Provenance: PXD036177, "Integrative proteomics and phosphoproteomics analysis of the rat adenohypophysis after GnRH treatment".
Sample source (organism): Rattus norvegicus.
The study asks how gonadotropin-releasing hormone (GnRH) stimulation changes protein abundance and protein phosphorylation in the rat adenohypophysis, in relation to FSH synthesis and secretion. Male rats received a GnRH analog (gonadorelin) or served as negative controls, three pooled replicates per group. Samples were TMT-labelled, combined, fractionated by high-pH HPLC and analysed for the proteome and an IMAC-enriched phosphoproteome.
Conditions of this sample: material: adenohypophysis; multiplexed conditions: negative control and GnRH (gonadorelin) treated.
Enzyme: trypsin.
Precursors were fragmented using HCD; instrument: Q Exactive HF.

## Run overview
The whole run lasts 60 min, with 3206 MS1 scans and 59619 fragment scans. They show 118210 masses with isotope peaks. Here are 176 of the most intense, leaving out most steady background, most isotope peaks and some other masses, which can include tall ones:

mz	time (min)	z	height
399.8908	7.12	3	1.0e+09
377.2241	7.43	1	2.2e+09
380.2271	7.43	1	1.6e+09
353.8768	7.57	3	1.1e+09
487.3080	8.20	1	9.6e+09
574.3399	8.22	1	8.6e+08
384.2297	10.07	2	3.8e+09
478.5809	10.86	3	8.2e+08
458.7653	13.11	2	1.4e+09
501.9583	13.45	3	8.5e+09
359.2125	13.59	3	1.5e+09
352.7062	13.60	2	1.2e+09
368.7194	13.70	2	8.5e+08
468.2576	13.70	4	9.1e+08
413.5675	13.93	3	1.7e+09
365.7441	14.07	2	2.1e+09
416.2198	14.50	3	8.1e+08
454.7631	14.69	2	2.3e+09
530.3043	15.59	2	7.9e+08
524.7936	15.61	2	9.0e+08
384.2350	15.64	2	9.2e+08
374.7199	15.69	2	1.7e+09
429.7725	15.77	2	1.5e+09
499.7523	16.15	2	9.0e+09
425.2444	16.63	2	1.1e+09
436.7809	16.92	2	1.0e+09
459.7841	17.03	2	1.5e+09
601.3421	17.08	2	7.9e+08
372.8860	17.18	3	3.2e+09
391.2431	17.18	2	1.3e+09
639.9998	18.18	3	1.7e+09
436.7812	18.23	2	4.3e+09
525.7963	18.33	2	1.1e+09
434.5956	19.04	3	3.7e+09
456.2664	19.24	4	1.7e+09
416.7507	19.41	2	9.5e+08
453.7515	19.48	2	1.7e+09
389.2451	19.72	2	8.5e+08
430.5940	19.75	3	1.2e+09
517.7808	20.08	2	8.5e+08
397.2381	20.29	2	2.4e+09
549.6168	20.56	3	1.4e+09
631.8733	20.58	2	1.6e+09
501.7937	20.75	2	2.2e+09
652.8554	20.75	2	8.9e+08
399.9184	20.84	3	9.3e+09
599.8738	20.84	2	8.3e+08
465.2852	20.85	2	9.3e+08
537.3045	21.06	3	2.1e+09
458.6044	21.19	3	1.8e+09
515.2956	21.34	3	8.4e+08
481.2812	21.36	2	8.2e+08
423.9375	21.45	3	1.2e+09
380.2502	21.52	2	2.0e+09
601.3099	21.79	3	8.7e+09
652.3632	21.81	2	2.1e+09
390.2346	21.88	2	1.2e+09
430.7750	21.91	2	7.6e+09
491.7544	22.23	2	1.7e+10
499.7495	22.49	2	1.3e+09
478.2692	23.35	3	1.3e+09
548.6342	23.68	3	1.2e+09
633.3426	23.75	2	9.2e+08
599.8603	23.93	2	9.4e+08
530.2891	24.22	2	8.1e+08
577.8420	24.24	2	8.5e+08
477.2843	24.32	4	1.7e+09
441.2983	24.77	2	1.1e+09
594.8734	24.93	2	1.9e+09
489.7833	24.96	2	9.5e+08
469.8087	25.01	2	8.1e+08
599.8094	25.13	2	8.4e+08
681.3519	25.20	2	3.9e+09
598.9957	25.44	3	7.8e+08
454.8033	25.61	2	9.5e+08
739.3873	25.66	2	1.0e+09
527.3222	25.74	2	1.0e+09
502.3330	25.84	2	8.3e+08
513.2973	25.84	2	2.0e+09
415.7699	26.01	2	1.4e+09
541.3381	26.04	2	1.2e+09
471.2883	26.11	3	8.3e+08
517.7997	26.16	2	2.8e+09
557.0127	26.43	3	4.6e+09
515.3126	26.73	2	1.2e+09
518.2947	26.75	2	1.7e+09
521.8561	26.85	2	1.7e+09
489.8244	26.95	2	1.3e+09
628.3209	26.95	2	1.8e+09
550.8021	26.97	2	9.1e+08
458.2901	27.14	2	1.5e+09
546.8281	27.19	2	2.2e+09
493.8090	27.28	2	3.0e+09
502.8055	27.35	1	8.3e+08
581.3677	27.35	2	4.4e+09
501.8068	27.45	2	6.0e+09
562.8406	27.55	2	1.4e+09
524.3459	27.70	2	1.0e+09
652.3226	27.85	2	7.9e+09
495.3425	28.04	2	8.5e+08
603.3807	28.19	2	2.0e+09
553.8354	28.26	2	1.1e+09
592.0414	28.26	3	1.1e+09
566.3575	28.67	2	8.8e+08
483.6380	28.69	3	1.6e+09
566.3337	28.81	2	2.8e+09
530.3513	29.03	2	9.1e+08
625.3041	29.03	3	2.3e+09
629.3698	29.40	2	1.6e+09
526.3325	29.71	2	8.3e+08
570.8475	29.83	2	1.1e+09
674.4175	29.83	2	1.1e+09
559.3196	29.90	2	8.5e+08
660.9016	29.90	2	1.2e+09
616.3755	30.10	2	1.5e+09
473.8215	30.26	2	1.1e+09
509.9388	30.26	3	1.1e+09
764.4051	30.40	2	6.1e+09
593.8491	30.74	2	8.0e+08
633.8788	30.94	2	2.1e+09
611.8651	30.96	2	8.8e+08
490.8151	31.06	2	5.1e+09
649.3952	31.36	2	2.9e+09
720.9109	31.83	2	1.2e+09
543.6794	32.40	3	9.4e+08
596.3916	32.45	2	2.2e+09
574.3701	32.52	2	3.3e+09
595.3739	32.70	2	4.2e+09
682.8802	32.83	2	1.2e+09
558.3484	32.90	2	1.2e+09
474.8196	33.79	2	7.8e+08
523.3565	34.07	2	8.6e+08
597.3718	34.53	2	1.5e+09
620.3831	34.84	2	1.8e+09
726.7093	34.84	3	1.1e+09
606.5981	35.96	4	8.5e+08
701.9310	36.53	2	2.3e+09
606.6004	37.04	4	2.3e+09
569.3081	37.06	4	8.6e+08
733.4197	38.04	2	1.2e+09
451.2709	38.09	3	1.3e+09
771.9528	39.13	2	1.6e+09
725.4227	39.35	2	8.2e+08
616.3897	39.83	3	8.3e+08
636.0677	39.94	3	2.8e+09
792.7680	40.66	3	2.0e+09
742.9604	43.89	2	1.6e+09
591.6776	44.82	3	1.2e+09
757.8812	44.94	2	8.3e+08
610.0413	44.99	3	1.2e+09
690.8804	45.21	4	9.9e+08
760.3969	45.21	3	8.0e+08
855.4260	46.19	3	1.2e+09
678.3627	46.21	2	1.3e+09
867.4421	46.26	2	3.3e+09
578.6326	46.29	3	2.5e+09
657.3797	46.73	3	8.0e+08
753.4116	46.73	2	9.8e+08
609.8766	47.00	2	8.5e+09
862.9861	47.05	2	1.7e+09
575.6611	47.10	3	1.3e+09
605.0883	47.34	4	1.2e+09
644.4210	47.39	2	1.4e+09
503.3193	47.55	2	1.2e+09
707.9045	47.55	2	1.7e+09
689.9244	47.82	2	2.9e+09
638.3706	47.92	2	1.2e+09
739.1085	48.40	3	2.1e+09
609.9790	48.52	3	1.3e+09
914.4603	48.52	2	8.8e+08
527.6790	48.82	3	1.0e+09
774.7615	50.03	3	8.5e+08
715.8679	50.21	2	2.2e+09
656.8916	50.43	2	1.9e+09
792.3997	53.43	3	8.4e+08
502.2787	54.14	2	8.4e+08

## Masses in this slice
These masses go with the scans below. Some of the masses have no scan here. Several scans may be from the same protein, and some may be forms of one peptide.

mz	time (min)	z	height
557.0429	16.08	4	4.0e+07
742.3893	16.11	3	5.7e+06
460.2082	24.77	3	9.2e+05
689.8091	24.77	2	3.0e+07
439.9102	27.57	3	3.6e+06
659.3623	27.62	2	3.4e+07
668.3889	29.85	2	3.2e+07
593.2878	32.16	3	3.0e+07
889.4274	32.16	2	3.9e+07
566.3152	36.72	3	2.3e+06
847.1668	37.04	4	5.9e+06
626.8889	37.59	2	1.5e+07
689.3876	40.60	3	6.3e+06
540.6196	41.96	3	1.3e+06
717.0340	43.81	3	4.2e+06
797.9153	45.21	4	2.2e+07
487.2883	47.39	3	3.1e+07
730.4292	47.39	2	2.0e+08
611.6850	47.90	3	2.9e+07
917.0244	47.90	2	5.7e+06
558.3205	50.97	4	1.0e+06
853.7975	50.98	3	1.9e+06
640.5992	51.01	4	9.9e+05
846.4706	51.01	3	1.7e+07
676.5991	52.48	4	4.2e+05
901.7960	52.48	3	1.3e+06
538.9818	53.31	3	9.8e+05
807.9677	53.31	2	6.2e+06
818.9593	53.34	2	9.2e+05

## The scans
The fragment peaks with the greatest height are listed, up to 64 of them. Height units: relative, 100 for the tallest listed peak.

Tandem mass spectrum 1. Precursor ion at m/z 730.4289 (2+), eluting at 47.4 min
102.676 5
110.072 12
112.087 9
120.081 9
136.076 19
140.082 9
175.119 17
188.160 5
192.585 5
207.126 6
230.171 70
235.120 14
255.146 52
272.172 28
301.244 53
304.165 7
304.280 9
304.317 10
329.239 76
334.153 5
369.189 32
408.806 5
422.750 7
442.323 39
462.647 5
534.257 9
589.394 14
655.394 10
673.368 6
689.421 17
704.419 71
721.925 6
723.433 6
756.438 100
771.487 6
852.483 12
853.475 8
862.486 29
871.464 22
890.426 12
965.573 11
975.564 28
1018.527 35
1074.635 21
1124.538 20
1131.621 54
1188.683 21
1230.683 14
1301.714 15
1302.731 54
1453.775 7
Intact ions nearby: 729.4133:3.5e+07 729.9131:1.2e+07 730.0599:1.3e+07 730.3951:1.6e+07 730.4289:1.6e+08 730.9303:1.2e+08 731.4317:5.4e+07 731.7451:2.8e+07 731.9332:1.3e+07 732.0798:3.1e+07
Ranked matches: {"[+229.1629]-VLFDTGLVNPR": "99%"}
From: Nidogen 1 (Nid1, F1LM84)
Fragment ions:
  175.119 y_1
  272.172 y_2
  655.394 y_6
  756.438 y_7
  871.464 y_8
  1018.527 y_9
  1131.621 y_10
  329.239 b_1
  442.323 b_2
  589.394 b_3
  704.419 b_4
  862.486 b_6
  975.564 b_7
  1074.635 b_8
  1188.683 b_9
  255.146 y_2-NH3
  369.189 y_3-NH3
  301.244 a_1
  112.087 Imm-R-NH3
  120.081 Imm-F
  230.171 intact tag

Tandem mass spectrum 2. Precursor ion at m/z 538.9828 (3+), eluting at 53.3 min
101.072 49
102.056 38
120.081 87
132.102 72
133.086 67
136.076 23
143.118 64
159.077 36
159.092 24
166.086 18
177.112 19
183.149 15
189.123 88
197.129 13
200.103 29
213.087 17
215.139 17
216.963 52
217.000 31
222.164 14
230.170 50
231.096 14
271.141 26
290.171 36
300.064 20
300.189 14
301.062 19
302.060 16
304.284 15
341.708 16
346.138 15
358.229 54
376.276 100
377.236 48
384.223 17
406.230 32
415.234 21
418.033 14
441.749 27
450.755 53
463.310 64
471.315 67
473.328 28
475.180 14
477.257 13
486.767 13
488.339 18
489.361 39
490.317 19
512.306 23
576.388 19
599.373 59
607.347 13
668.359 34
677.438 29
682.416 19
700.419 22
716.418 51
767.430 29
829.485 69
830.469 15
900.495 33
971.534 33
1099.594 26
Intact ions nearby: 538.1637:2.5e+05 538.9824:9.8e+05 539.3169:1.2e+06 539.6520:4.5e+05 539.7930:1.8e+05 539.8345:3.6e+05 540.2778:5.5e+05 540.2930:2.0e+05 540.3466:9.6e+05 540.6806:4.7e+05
Ranked matches: {"[+229.1629]-QIQTEAAQLLTGL": "99%"}
From: Regulator of microtubule dynamics protein 1 (Rmdn1, Q4G069)
Fragment ions:
  132.102 y_1
  189.123 y_2
  290.171 y_3
  358.229 b_1
  471.315 b_2
  599.373 b_3
  700.419 b_4
  900.495 b_6
  971.534 b_7
  1099.594 b_8
  271.141 int AAQ
  384.223 int AAQL
  101.072 Imm-Q
  102.056 Imm-E
  230.170 intact tag

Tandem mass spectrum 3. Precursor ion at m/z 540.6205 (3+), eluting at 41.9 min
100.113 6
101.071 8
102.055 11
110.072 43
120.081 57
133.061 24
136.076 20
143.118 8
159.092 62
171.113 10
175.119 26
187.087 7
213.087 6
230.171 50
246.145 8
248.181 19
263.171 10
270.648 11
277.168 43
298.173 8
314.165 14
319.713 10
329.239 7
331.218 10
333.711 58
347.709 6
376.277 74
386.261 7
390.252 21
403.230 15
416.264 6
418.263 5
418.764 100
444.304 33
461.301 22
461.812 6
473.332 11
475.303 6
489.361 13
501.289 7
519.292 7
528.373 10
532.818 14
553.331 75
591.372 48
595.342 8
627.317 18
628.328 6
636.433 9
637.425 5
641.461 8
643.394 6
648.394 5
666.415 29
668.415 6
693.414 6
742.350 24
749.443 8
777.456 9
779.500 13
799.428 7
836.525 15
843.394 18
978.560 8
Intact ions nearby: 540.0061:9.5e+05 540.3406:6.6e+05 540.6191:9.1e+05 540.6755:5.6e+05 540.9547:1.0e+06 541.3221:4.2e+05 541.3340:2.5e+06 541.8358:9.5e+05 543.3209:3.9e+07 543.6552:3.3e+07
Ranked matches: {"[+229.1629]-TIFWTDSHLDR": "99%"}
From: Nidogen 1 (Nid1, F1LM84)
Fragment ions:
  175.119 y_1
  403.230 y_3
  270.648 y_4²⁺
  627.317 y_5
  314.165 y_5²⁺
  742.350 y_6
  843.394 y_7
  331.218 b_1
  444.304 b_2
  591.372 b_3
  777.456 b_4
  110.072 Imm-H
  120.081 Imm-F
  159.092 Imm-W
  230.171 intact tag

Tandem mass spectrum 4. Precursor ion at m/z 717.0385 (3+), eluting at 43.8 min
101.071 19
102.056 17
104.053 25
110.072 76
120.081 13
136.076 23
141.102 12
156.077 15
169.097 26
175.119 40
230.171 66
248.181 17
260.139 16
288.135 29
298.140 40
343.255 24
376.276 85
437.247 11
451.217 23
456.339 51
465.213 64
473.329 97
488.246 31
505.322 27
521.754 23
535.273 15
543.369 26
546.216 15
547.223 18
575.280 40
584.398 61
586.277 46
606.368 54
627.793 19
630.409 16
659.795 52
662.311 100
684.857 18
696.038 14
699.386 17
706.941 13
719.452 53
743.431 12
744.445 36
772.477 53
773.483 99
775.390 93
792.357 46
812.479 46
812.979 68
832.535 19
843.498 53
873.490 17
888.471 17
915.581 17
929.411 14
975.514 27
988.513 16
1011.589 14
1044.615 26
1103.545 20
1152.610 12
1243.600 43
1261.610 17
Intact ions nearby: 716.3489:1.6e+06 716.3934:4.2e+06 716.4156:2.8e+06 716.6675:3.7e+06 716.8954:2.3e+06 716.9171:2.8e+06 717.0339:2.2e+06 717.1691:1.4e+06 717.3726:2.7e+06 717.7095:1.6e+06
Ranked matches: {"[+229.1629]-LLSSNEDDASILSSPTDR": "90%"}
From: Mediator of RNA polymerase II transcription subunit 24 (Med24, Q4V8B3)
Fragment ions:
  175.119 y_1
  488.246 y_4
  575.280 y_5
  662.311 y_6
  775.390 y_7
  888.471 y_8
  975.514 y_9
  343.255 b_1
  456.339 b_2
  543.369 b_3
  630.409 b_4
  744.445 b_5
  873.490 b_6
  988.513 b_7
  1103.545 b_8
  1261.610 b_10
  1243.600 b_10-H2O
  102.056 Imm-E
  230.171 intact tag

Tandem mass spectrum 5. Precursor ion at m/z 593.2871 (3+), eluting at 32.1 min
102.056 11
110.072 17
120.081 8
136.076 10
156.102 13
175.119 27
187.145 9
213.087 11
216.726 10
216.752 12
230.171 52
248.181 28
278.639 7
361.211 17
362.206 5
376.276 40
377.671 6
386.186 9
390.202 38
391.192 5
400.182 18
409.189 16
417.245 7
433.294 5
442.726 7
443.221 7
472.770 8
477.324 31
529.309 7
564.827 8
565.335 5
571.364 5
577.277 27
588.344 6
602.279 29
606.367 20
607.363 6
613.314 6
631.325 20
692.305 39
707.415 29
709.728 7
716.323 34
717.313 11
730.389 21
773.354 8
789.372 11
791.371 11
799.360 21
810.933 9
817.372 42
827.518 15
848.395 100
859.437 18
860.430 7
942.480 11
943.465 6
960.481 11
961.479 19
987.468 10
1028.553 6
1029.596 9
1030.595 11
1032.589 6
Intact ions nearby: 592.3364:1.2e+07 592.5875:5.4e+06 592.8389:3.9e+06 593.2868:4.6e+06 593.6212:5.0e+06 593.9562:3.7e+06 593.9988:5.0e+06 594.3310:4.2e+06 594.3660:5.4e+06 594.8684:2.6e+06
Ranked matches: {"[+229.1629]-C[+57.0215]PDNTLGVDC[+57.0215]IER": "99%"}
From: Nidogen 1 (Nid1, F1LM84)
Fragment ions:
  175.119 y_1
  417.245 y_3
  577.277 y_4
  692.305 y_5
  791.371 y_6
  848.395 y_7
  961.479 y_8
  390.202 b_1
  602.279 b_3
  716.323 b_4
  817.372 b_5
  773.354 y_6-H2O
  943.465 y_8-H2O
  799.360 b_5-H2O
  362.206 a_1
  789.372 a_5
  213.087 int PD
  102.056 Imm-E
  230.171 intact tag
Another precursor seems to contribute: [+229.1629]-NEGTVETLTETK[+229.1629], 3+, precursor 594.00. Ions: y_1 376.276, y_2 477.324, y_3 606.367, b_4 631.325, y_4 707.415, b_6 859.437, b_7 960.481

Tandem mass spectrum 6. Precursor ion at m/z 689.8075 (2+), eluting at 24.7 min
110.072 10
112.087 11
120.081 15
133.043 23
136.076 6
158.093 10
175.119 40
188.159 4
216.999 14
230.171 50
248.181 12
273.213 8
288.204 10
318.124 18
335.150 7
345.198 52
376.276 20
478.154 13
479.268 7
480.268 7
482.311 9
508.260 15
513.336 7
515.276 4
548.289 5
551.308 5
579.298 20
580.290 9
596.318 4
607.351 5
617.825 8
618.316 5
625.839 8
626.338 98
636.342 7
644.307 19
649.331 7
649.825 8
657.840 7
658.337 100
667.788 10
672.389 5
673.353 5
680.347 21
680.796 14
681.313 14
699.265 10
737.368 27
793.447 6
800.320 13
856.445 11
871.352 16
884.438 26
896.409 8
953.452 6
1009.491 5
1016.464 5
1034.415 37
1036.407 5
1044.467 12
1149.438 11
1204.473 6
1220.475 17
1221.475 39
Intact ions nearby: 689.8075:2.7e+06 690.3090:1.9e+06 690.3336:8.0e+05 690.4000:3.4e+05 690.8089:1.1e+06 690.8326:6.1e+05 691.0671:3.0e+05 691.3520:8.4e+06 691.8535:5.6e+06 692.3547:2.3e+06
Ranked matches: {"[+229.1629]-DYATGFC[+57.0215]C[+57.0215]R": "99%"}
From: Nidogen 1 (Nid1, F1LM84)
Fragment ions:
  175.119 y_1
  335.150 y_2
  699.265 y_5
  800.320 y_6
  871.352 y_7
  1034.415 y_8
  345.198 b_1
  508.260 b_2
  579.298 b_3
  680.347 b_4
  737.368 b_5
  884.438 b_6
  1044.467 b_7
  158.093 y_1-NH3
  318.124 y_2-NH3
  478.154 y_3-NH3
  480.268 a_2
  551.308 a_3
  856.445 a_6
  112.087 Imm-R-NH3
  120.081 Imm-F
  133.043 Imm-C(cam)
  136.076 Imm-Y
  230.171 intact tag

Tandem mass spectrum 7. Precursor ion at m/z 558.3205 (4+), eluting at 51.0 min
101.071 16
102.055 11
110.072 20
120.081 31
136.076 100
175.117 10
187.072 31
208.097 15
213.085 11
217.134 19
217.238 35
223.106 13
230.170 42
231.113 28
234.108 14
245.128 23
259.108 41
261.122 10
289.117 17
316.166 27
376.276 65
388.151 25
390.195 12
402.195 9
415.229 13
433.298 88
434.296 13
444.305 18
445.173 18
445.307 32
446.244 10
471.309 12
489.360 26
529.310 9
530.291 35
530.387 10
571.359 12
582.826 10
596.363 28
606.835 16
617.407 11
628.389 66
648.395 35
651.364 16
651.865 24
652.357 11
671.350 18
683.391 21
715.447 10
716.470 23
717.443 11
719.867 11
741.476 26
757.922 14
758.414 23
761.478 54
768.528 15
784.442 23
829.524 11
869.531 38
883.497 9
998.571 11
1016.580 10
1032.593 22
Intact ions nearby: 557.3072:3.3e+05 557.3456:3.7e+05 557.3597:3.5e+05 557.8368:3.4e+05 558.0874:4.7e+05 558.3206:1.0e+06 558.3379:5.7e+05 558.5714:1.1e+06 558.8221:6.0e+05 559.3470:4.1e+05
Ranked matches: {"[+229.1629]-VLEGLQYPFAVTSYGK[+229.1629]": "99%"}
From: Nidogen 1 (Nid1, F1LM84)
Fragment ions:
  376.276 y_1
  433.298 y_2
  596.363 y_3
  683.391 y_4
  784.442 y_5
  628.389 b_4
  741.476 b_5
  869.531 b_6
  1032.593 b_7
  316.166 int PFA
  101.071 Imm-Q
  102.055 Imm-E
  120.081 Imm-F
  136.076 Imm-Y
  230.170 intact tag

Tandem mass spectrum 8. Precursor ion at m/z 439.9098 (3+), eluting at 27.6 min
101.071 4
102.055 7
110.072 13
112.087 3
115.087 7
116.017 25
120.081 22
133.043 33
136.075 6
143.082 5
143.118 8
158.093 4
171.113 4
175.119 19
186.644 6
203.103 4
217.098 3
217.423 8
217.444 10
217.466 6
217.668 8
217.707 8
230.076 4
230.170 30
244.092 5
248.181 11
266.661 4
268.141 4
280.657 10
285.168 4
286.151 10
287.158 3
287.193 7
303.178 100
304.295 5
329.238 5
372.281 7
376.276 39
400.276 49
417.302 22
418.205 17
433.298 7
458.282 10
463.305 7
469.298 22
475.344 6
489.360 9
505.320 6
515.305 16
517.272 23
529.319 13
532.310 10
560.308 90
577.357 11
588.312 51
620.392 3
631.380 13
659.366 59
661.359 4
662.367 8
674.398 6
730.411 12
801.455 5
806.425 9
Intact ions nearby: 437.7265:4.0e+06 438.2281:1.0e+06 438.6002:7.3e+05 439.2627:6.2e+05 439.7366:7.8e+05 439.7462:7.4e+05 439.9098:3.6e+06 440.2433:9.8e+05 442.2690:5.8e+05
Ranked matches: {"[+229.1629]-GIC[+57.0215]VAAVDQR": "99%"}
From: Nidogen 1 (Nid1, F1LM84)
Fragment ions:
  175.119 y_1
  303.178 y_2
  418.205 y_3
  517.272 y_4
  588.312 y_5
  287.193 b_1
  400.276 b_2
  560.308 b_3
  730.411 b_5
  801.455 b_6
  158.093 y_1-NH3
  285.168 y_2-H2O
  286.151 y_2-NH3
  372.281 a_2
  532.310 a_3
  659.366 prec²⁺
  115.087 int AA-CO
  143.082 int AA
  143.118 int VA-CO
  171.113 int VA
  244.092 int DQ
  101.071 Imm-Q
  112.087 Imm-R-NH3
  133.043 Imm-C(cam)
  230.170 intact tag

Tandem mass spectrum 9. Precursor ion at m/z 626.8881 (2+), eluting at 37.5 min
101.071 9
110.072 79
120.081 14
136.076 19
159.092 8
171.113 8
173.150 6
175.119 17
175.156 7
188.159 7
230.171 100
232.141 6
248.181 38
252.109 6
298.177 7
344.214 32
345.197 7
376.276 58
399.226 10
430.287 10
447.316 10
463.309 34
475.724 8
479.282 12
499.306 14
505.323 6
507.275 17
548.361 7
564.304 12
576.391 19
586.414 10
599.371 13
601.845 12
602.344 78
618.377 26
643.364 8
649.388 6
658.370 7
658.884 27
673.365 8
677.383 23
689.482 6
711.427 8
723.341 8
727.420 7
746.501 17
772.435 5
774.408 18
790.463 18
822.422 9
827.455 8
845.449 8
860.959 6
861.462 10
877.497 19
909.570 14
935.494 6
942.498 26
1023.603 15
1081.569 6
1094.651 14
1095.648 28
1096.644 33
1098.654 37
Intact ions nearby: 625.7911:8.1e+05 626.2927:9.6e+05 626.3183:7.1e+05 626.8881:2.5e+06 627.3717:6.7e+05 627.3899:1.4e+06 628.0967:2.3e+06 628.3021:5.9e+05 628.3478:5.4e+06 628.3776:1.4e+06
Ranked matches: {"[+229.1629]-NYGITVK[+229.1629]": "98%"}
From: Piwi-like RNA-mediated gene silencing 2 (Piwil2, A0ABK0L723)
Fragment ions:
  376.276 y_1
  576.391 y_3
  689.482 y_4
  746.501 y_5
  909.570 y_6
  344.214 b_1
  507.275 b_2
  564.304 b_3
  677.383 b_4
  877.497 b_6
  479.282 a_2
  649.388 a_4
  618.377 prec-NH3²⁺
  136.076 Imm-Y
  230.171 intact tag

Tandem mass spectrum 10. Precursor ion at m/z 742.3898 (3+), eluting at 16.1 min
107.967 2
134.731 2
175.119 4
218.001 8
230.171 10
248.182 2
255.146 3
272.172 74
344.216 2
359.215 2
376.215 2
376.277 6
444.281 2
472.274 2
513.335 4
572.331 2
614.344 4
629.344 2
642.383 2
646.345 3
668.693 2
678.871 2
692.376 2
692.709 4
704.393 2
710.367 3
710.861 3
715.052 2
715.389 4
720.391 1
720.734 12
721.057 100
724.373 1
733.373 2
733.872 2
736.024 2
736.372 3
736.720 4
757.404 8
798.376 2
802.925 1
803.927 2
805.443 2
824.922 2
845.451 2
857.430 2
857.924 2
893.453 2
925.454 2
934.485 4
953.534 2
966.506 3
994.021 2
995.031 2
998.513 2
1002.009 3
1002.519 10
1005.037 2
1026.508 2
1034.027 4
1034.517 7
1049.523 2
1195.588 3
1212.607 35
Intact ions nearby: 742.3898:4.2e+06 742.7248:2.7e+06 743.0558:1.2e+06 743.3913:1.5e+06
Ranked matches: {"[+229.1629]-NQM[+15.9949]AEK[+229.1629]DEYEHK[+229.1629]": "90%"}
From: Heat shock-related 70 kDa protein 2 (Hspa2, P14659)
Fragment ions:
  376.277 y_1
  513.335 y_2
  642.383 y_3
  805.443 y_4
  934.485 y_5
  1049.523 y_6
  803.927 y_9²⁺
  344.216 b_1
  472.274 b_2
  646.345 b_7²⁺
  710.861 b_8²⁺
  925.454 b_11²⁺
  444.281 a_2
  721.057 prec-CH4SO³⁺
  736.372 prec-H2O³⁺
  736.720 prec-NH3³⁺
  230.171 intact tag

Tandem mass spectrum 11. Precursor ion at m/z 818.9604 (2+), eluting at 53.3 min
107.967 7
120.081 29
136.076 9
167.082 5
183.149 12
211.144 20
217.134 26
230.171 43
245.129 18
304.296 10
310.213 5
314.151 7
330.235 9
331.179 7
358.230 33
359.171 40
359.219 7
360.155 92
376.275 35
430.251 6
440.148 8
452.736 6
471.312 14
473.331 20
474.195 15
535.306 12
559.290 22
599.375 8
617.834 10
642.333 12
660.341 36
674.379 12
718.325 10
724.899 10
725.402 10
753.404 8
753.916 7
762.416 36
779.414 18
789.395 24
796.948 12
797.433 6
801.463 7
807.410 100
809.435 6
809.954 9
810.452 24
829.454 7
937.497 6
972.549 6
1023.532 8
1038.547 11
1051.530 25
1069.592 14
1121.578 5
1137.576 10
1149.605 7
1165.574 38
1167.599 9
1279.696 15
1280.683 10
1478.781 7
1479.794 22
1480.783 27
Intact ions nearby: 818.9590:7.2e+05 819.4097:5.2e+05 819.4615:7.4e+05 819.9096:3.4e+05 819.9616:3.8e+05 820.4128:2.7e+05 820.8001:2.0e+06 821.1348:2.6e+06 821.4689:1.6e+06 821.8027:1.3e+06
Ranked matches: {"[+229.1629]-QIQTEAAQLLTGL and a sodium ion in place of a proton (+21.982 Da), position not fixed by the fragments": "35%", "something else": "65%"}
From: Regulator of microtubule dynamics protein 1 (Rmdn1, Q4G069), if the peptide is right
Fragment ions:
  937.497 y_9
  1038.547 y_10
  1279.696 y_12
  358.230 b_1
  471.312 b_2
  599.375 b_3
  1121.578 b_8
  330.235 a_1
  809.954 prec-H2O²⁺
  810.452 prec-NH3²⁺
  230.171 intact tag

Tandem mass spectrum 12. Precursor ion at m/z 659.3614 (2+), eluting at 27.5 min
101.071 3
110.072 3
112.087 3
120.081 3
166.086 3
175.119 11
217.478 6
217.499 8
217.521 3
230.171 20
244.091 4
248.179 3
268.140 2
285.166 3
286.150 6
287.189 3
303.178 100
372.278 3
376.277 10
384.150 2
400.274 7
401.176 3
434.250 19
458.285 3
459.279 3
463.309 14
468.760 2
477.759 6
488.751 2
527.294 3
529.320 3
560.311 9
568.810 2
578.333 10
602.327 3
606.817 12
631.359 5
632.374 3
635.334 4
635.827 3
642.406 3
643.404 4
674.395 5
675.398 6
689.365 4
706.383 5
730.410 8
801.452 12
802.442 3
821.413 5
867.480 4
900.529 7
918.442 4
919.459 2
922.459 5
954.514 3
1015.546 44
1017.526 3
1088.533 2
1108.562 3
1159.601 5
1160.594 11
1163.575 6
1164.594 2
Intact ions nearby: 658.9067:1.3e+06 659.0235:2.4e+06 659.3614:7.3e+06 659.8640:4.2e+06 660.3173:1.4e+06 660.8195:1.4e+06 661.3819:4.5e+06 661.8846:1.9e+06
Same neutral mass as scan 8, in a different charge state and at about the same time. The peaks in common include that scan's b_1, b_2, b_3, b_5, b_6, y_1 and y_2.
Ranked matches: {"[+229.1629]-GIC[+57.0215]VAAVDQR": "99%"}
From: Nidogen 1 (Nid1, F1LM84)
Fragment ions:
  175.119 y_1
  303.178 y_2
  918.442 y_8
  287.189 b_1
  400.274 b_2
  560.311 b_3
  730.410 b_5
  801.452 b_6
  900.529 b_7
  1015.546 b_8
  285.166 y_2-H2O
  286.150 y_2-NH3
  401.176 y_3-NH3
  372.278 a_2
  244.091 int DQ
  101.071 Imm-Q
  112.087 Imm-R-NH3
  230.171 intact tag

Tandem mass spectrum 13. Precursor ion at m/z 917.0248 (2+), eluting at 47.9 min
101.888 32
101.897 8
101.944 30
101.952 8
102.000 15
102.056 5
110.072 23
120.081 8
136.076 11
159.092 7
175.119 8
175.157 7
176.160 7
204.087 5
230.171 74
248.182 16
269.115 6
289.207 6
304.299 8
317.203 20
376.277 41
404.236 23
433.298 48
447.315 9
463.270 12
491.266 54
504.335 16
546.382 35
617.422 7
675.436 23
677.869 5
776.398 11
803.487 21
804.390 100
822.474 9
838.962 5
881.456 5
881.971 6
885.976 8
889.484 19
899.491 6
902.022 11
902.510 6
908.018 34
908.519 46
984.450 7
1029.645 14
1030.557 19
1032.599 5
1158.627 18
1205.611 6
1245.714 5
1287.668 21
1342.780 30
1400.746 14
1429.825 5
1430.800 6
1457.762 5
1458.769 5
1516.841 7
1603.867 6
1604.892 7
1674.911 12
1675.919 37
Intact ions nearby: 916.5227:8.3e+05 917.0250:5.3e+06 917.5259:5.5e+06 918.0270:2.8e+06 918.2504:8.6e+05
Ranked matches: {"[+229.1629]-SSSPSEILQELGK[+229.1629]": "99%"}
From: Glutaminase kidney isoform, mitochondrial (Gls, P13264)
Fragment ions:
  376.277 y_1
  433.298 y_2
  546.382 y_3
  675.436 y_4
  803.487 y_5
  1029.645 y_7
  1245.714 y_9
  1342.780 y_10
  1429.825 y_11
  1516.841 y_12
  317.203 b_1
  404.236 b_2
  491.266 b_3
  804.390 b_6
  1030.557 b_8
  1158.627 b_9
  1287.668 b_10
  1400.746 b_11
  1457.762 b_12
  289.207 a_1
  463.270 a_3
  776.398 a_6
  908.018 prec-H2O²⁺
  908.519 prec-NH3²⁺
  102.056 Imm-E
  230.171 intact tag
  1458.769 b_12 isotope

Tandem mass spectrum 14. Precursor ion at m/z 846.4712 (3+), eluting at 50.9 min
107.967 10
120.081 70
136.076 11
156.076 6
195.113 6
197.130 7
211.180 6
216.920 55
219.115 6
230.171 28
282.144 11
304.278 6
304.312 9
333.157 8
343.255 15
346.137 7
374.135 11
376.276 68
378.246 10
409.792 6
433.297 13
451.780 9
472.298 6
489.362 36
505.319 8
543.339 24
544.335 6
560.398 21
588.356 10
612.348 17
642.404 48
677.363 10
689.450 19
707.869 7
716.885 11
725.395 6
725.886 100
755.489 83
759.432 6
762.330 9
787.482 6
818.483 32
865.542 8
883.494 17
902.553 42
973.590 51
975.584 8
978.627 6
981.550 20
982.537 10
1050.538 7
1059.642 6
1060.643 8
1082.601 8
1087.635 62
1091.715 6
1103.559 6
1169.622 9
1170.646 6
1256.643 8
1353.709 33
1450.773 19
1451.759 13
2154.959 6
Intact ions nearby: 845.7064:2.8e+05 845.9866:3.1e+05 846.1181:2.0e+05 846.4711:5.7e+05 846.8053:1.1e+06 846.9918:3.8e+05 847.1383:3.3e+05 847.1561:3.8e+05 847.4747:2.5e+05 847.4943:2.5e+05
Ranked matches: {"[+229.1629]-IAEVLFANPPSSTYEEALK[+229.1629]": "99%"}
From: Regulator of microtubule dynamics protein 1 (Rmdn1, Q4G069)
Fragment ions:
  376.276 y_1
  489.362 y_2
  560.398 y_3
  689.450 y_4
  818.483 y_5
  981.550 y_6
  1082.601 y_7
  1169.622 y_8
  1256.643 y_9
  1353.709 y_10
  677.363 y_10²⁺
  1450.773 y_11
  725.886 y_11²⁺
  343.255 b_1
  543.339 b_3
  642.404 b_4
  755.489 b_5
  902.553 b_6
  973.590 b_7
  1087.635 b_8
  716.885 y_11-H2O²⁺
  1059.642 a_8
  195.113 int PP
  219.115 int FA
  282.144 int PPS
  333.157 int FAN
  120.081 Imm-F
  136.076 Imm-Y
  230.171 intact tag
  1060.643 a_8 isotope

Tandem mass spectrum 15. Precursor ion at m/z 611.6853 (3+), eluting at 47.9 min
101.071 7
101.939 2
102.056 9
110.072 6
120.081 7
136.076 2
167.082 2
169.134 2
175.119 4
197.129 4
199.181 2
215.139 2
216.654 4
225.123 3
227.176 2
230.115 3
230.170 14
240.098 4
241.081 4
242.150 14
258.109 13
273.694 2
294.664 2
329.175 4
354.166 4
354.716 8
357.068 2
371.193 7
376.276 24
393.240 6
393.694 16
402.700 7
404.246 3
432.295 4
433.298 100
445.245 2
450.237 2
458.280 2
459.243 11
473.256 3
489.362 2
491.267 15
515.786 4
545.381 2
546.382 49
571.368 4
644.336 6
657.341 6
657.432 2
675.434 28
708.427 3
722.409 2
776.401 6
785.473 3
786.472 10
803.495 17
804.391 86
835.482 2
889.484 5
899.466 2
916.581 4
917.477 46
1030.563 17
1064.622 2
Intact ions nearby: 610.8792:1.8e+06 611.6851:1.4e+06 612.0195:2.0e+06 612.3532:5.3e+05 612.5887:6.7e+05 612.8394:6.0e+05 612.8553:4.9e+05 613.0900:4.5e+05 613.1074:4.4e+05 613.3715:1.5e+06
Same neutral mass as scan 13, in a different charge state and at about the same time. The peaks in common include scan 13's b_3, b_6, b_8, y_1, y_2 and y_3.
Ranked matches: {"[+229.1629]-SSSPSEILQELGK[+229.1629]": "99%"}
From: Glutaminase kidney isoform, mitochondrial (Gls, P13264)
Fragment ions:
  376.276 y_1
  433.298 y_2
  546.382 y_3
  273.694 y_3²⁺
  491.267 b_3
  804.391 b_6
  917.477 b_7
  1030.563 b_8
  785.473 y_5-H2O
  393.240 y_5-H2O²⁺
  473.256 b_3-H2O
  657.341 b_5-H2O
  899.466 b_7-H2O
  776.401 a_6
  889.484 a_7
  199.181 int IL-CO
  227.176 int IL
  230.115 int QE-CO
  240.098 int QE-H2O
  242.150 int LQ
  258.109 int QE
  371.193 int LQE
  101.071 Imm-Q
  102.056 Imm-E
  230.170 intact tag

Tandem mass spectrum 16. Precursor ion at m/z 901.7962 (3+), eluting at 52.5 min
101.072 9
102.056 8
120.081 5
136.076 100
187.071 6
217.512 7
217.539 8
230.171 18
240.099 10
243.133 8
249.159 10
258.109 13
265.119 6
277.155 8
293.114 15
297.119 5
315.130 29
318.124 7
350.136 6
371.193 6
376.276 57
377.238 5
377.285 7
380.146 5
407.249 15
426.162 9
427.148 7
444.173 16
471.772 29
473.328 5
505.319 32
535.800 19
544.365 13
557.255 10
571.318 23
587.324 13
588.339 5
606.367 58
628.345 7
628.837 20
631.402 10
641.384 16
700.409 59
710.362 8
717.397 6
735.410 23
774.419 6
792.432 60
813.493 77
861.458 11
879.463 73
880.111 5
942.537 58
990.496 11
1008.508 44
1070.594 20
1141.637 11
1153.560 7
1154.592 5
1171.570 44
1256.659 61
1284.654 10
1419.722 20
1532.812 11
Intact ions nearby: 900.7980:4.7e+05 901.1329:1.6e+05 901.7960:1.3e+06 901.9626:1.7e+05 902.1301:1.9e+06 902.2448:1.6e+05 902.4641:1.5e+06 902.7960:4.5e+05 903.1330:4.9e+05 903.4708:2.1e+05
Ranked matches: {"[+229.1629]-VEEILEQADYLYESGETEK[+229.1629]": "99%"}
From: Regulator of microtubule dynamics protein 1 (Rmdn1, Q4G069)
Fragment ions:
  376.276 y_1
  505.319 y_2
  606.367 y_3
  735.410 y_4
  792.432 y_5
  879.463 y_6
  1008.508 y_7
  1171.570 y_8
  1284.654 y_9
  587.324 b_3
  700.409 b_4
  813.493 b_5
  942.537 b_6
  1070.594 b_7
  1141.637 b_8
  1256.659 b_9
  1419.722 b_10
  1532.812 b_11
  717.397 y_4-H2O
  774.419 y_5-H2O
  861.458 y_6-H2O
  990.496 y_7-H2O
  1153.560 y_8-H2O
  187.071 int AD
  240.099 int EQ-H2O
  243.133 int EI
  249.159 int YL-CO
  258.109 int EQ
  265.119 int YE-CO
  277.155 int YL
  293.114 int YE
  315.130 int QAD
  350.136 int ADY
  371.193 int LEQ
  380.146 int YES
  444.173 int EQAD
  101.072 Imm-Q
  102.056 Imm-E
  136.076 Imm-Y
  230.171 intact tag

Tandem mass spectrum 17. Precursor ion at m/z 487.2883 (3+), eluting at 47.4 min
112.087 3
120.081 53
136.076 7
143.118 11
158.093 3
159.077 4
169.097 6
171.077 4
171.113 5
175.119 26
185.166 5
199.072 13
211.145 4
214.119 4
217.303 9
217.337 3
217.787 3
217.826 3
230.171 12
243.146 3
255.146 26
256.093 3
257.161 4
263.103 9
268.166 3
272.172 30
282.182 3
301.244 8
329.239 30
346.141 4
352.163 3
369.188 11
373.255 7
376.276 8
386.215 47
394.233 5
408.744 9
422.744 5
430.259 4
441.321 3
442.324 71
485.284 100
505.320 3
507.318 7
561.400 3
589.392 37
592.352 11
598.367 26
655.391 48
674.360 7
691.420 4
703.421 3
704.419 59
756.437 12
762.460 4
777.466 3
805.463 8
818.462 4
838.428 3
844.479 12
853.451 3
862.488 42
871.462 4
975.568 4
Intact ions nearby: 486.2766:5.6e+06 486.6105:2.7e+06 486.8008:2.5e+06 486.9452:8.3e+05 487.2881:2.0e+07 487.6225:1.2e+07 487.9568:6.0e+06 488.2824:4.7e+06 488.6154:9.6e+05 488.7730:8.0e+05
The same neutral mass as scan 1, at another charge and at about the same time. The peaks in common include that scan's b_4, b_6, b_7, y_1, y_2, y_6, y_7 and y_8.
Ranked matches: {"[+229.1629]-VLFDTGLVNPR": "99%"}
From: Nidogen 1 (Nid1, F1LM84)
Fragment ions:
  175.119 y_1
  272.172 y_2
  386.215 y_3
  485.284 y_4
  243.146 y_4²⁺
  598.367 y_5
  655.391 y_6
  756.437 y_7
  871.462 y_8
  329.239 b_1
  442.324 b_2
  589.392 b_3
  704.419 b_4
  805.463 b_5
  862.488 b_6
  975.568 b_7
  158.093 y_1-NH3
  255.146 y_2-NH3
  369.188 y_3-NH3
  853.451 y_8-H2O
  844.479 b_6-H2O
  301.244 a_1
  561.400 a_3
  143.118 int GL-CO
  159.077 int TG
  171.113 int GL
  214.119 int VN
  263.103 int FD
  112.087 Imm-R-NH3
  120.081 Imm-F
  230.171 intact tag

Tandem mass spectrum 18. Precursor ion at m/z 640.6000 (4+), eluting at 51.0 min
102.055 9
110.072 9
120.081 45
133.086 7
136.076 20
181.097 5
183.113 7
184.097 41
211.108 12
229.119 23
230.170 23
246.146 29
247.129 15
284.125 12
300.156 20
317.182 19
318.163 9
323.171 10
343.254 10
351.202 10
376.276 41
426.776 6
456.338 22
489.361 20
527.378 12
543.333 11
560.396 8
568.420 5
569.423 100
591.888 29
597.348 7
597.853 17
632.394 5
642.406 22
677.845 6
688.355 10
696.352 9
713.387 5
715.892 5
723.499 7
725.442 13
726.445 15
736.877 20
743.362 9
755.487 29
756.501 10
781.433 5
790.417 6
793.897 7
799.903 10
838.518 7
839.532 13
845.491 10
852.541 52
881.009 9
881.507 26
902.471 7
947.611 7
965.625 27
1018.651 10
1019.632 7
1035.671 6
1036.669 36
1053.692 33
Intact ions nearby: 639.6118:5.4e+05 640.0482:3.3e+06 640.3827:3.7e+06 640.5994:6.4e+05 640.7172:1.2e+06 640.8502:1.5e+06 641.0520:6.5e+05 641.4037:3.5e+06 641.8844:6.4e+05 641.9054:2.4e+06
Compared with scan 14, the neutral mass is about 21.98 Da heavier. Recurring here: that scan's b_1, b_3, b_4, b_5, y_1, y_2 and y_3. Shifted by that mass, divided by the ion's charge: scan 14's y_10²⁺ to 688.355, y_11²⁺ to 736.877.
Ranked matches: {"[+229.1629]-IAEVLFANPPSSTYEEALK[+229.1629], carrying a sodium ion in place of a proton (+21.982 Da) at an undetermined site": "90%"}
From: Regulator of microtubule dynamics protein 1 (Rmdn1, Q4G069)
Fragment ions:
  376.276 y_1
  489.361 y_2
  560.396 y_3
  688.355 y_10²⁺
  736.877 y_11²⁺
  793.897 y_12²⁺
  343.254 b_1
  543.333 b_3
  642.406 b_4
  755.487 b_5
  300.156 int AEV
  102.055 Imm-E
  120.081 Imm-F
  136.076 Imm-Y
  230.170 intact tag

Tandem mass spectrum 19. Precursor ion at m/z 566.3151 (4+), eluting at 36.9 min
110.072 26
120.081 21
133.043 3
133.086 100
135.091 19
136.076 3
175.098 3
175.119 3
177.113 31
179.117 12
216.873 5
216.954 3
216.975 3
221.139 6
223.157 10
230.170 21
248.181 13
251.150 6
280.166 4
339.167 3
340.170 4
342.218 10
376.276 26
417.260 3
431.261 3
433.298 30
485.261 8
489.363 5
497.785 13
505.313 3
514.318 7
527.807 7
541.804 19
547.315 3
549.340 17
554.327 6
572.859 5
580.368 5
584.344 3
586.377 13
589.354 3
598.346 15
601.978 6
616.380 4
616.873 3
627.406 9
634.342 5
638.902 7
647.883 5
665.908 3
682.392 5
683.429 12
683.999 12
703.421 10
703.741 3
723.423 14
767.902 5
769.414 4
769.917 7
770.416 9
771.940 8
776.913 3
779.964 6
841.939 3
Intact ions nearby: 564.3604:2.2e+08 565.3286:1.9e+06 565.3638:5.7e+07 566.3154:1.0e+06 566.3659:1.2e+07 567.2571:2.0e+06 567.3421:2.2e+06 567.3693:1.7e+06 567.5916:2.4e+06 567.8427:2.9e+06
Ranked matches: no confident match

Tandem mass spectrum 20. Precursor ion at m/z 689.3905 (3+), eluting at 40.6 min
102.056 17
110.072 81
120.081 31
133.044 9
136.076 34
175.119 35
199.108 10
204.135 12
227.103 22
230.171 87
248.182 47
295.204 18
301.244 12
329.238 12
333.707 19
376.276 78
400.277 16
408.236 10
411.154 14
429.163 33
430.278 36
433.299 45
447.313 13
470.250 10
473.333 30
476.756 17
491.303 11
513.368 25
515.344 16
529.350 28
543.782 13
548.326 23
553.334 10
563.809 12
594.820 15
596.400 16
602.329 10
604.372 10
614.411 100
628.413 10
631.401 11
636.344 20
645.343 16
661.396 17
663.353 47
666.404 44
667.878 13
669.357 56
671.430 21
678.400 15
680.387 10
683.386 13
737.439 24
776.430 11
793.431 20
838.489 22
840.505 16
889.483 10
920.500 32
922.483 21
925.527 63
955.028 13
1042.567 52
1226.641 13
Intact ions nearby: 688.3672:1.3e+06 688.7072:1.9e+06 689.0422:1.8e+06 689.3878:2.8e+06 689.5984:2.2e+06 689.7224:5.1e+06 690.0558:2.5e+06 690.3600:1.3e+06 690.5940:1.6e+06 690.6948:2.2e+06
Ranked matches: {"[+229.1629]-GLLTPESDVSTAHVLAAR": "99%"}
From: Family with sequence similarity 98, member C (Fam98c, F1LQ27)
Fragment ions:
  175.119 y_1
  430.278 y_4
  529.350 y_5
  666.404 y_6
  333.707 y_6²⁺
  737.439 y_7
  838.489 y_8
  925.527 y_9
  1226.641 y_12
  400.277 b_2
  513.368 b_3
  614.411 b_4
  840.505 b_6
  1042.567 b_8
  669.357 y_13-H2O²⁺
  596.400 b_4-H2O
  683.386 prec-H2O³⁺
  199.108 int TP
  227.103 int PE
  429.163 int PESD
  102.056 Imm-E
  110.072 Imm-H
  230.171 intact tag

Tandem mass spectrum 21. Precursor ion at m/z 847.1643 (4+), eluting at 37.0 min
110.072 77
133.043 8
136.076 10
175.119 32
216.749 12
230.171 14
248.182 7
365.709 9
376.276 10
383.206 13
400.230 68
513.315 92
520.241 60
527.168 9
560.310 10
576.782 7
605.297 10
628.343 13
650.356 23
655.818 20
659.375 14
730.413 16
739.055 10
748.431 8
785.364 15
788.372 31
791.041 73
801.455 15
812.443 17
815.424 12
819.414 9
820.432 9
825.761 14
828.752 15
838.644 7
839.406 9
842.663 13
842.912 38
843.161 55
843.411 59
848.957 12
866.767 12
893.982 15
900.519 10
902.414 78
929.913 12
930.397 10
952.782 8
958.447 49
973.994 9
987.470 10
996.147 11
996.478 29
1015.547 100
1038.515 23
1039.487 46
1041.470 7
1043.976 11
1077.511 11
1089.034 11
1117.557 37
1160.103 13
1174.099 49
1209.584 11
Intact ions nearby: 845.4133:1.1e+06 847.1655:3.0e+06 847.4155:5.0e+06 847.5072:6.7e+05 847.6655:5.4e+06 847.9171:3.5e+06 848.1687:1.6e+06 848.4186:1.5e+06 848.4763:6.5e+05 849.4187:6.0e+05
Against scan 12, this peptide measures about 2067.92 Da heavier. The peaks in common include scan 12's b_3, b_5, b_6, b_7, b_8 and y_1.
Ranked matches: {"[+229.1629]-GIC[+57.0215]VAAVDQRPINYC[+57.0215]ETGLHNC[+57.0215]DIPQR": "99%"}
From: Nidogen 1 (Nid1, F1LM84)
Fragment ions:
  175.119 y_1
  400.230 y_3
  513.315 y_4
  628.343 y_5
  788.372 y_6
  902.414 y_7
  1039.487 y_8
  520.241 y_8²⁺
  576.782 y_9²⁺
  1209.584 y_10
  605.297 y_10²⁺
  655.818 y_11²⁺
  1043.976 y_17²⁺
  791.041 y_19³⁺
  560.310 b_3
  659.375 b_4
  730.413 b_5
  801.455 b_6
  900.519 b_7
  1015.547 b_8
  650.356 b_10²⁺
  812.443 b_13²⁺
  893.982 b_14²⁺
  973.994 b_15²⁺
  1038.515 b_16²⁺
  1089.034 b_17²⁺
  1117.557 b_18²⁺
  1174.099 b_19²⁺
  828.752 b_20³⁺
  866.767 b_21³⁺
  958.447 b_23³⁺
  996.147 b_24³⁺
  383.206 y_3-NH3
  929.913 y_15-H2O²⁺
  930.397 y_15-NH3²⁺
  842.663 prec-H2O⁴⁺
  842.912 prec-NH3⁴⁺
  527.168 int HNC[+57.0215]D
  110.072 Imm-H
  133.043 Imm-C(cam)
  136.076 Imm-Y
  230.171 intact tag
  843.161 prec-NH3⁴⁺ isotope
  843.411 prec-NH3⁴⁺ 2nd isotope
  996.478 b_24³⁺ isotope

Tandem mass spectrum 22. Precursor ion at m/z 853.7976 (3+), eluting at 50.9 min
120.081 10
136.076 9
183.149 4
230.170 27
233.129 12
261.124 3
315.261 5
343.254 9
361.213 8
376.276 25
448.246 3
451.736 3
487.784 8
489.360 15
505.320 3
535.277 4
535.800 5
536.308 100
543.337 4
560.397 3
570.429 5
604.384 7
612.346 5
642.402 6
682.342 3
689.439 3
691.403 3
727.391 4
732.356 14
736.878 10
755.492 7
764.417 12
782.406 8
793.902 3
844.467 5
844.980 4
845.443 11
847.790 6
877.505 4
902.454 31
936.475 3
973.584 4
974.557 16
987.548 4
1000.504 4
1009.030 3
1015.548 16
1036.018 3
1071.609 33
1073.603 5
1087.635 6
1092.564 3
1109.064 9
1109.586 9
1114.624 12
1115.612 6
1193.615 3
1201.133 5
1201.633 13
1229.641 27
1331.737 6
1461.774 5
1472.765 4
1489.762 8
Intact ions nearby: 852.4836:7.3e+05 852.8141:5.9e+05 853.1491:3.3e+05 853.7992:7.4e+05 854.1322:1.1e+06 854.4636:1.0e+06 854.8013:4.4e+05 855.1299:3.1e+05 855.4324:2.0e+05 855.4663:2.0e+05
Same neutral mass as scan 18, in a different charge state and at about the same time. Recurring here: that scan's b_3, b_4, b_5, y_1, y_2, y_3, y_11²⁺ and y_12²⁺.
Ranked matches: {"[+229.1629]-IAEVLFANPPSSTYEEALK[+229.1629] plus a sodium ion in place of a proton (+21.982 Da), site not determined": "90%"}
From: Regulator of microtubule dynamics protein 1 (Rmdn1, Q4G069)
Fragment ions:
  376.276 y_1
  489.360 y_2
  560.397 y_3
  689.439 y_4
  1472.765 y_11
  736.878 y_11²⁺
  793.902 y_12²⁺
  1009.030 y_16²⁺
  1109.064 y_18²⁺
  343.254 b_1
  543.337 b_3
  642.402 b_4
  755.492 b_5
  973.584 b_7
  1087.635 b_8
  1000.504 y_16-NH3²⁺
  315.261 a_1
  847.790 prec-H2O³⁺
  120.081 Imm-F
  136.076 Imm-Y
  230.170 intact tag

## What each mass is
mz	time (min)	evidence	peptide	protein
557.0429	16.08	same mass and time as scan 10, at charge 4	[+229.1629]-NQM[+15.9949]AEK[+229.1629]DEYEHK[+229.1629]	Hspa2
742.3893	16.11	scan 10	[+229.1629]-NQM[+15.9949]AEK[+229.1629]DEYEHK[+229.1629]	Hspa2
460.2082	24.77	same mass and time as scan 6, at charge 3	[+229.1629]-DYATGFC[+57.0215]C[+57.0215]R	Nid1
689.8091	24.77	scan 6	[+229.1629]-DYATGFC[+57.0215]C[+57.0215]R	Nid1
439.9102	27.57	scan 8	[+229.1629]-GIC[+57.0215]VAAVDQR	Nid1
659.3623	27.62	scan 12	[+229.1629]-GIC[+57.0215]VAAVDQR	Nid1
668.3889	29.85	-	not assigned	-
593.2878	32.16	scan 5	[+229.1629]-C[+57.0215]PDNTLGVDC[+57.0215]IER	Nid1
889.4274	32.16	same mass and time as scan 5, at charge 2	[+229.1629]-C[+57.0215]PDNTLGVDC[+57.0215]IER	Nid1
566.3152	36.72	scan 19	not assigned	-
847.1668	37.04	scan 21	[+229.1629]-GIC[+57.0215]VAAVDQRPINYC[+57.0215]ETGLHNC[+57.0215]DIPQR	Nid1
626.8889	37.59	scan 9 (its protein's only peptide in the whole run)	[+229.1629]-NYGITVK[+229.1629]	Piwil2 (rests on one peptide)
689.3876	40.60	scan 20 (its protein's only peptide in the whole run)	[+229.1629]-GLLTPESDVSTAHVLAAR	Fam98c (rests on one peptide)
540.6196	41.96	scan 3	[+229.1629]-TIFWTDSHLDR	Nid1
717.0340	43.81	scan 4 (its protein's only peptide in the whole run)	[+229.1629]-LLSSNEDDASILSSPTDR	Med24 (rests on one peptide)
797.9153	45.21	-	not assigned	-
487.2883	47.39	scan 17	[+229.1629]-VLFDTGLVNPR	Nid1
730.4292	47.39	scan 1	[+229.1629]-VLFDTGLVNPR	Nid1
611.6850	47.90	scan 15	[+229.1629]-SSSPSEILQELGK[+229.1629]	Gls
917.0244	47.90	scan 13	[+229.1629]-SSSPSEILQELGK[+229.1629]	Gls
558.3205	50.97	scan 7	[+229.1629]-VLEGLQYPFAVTSYGK[+229.1629]	Nid1
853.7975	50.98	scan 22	[+229.1629]-IAEVLFANPPSSTYEEALK[+229.1629], carrying a sodium ion in place of a proton (+21.982 Da) at an undetermined site	Rmdn1
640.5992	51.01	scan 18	[+229.1629]-IAEVLFANPPSSTYEEALK[+229.1629] with a sodium ion in place of a proton (+21.982 Da); the site is not settled	Rmdn1
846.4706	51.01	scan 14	[+229.1629]-IAEVLFANPPSSTYEEALK[+229.1629]	Rmdn1
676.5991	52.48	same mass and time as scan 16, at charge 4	[+229.1629]-VEEILEQADYLYESGETEK[+229.1629]	Rmdn1
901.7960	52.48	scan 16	[+229.1629]-VEEILEQADYLYESGETEK[+229.1629]	Rmdn1
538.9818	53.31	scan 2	[+229.1629]-QIQTEAAQLLTGL	Rmdn1
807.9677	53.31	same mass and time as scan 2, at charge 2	[+229.1629]-QIQTEAAQLLTGL	Rmdn1
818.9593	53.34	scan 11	[+229.1629]-QIQTEAAQLLTGL and a sodium ion in place of a proton (+21.982 Da), position not fixed by the fragments (only a guess)	Rmdn1, if the peptide is right

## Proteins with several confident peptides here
- Scans 1, 3, 5, 6, 7, 8, 12, 17 and 21: 7 peptides of Nidogen 1 (Nid1, F1LM84). These scans cover residues 404-412, 747-773, 1033-1043, 1056-1066, 1145-1160 and 1233-1245 of its 1246 residues.
- Scans 2, 14, 16, 18 and 22: 3 peptides of Regulator of microtubule dynamics protein 1 (Rmdn1, Q4G069). These scans cover residues 83-101, 228-246 and 298-310 of its 310 residues. Scan 11 may belong here too.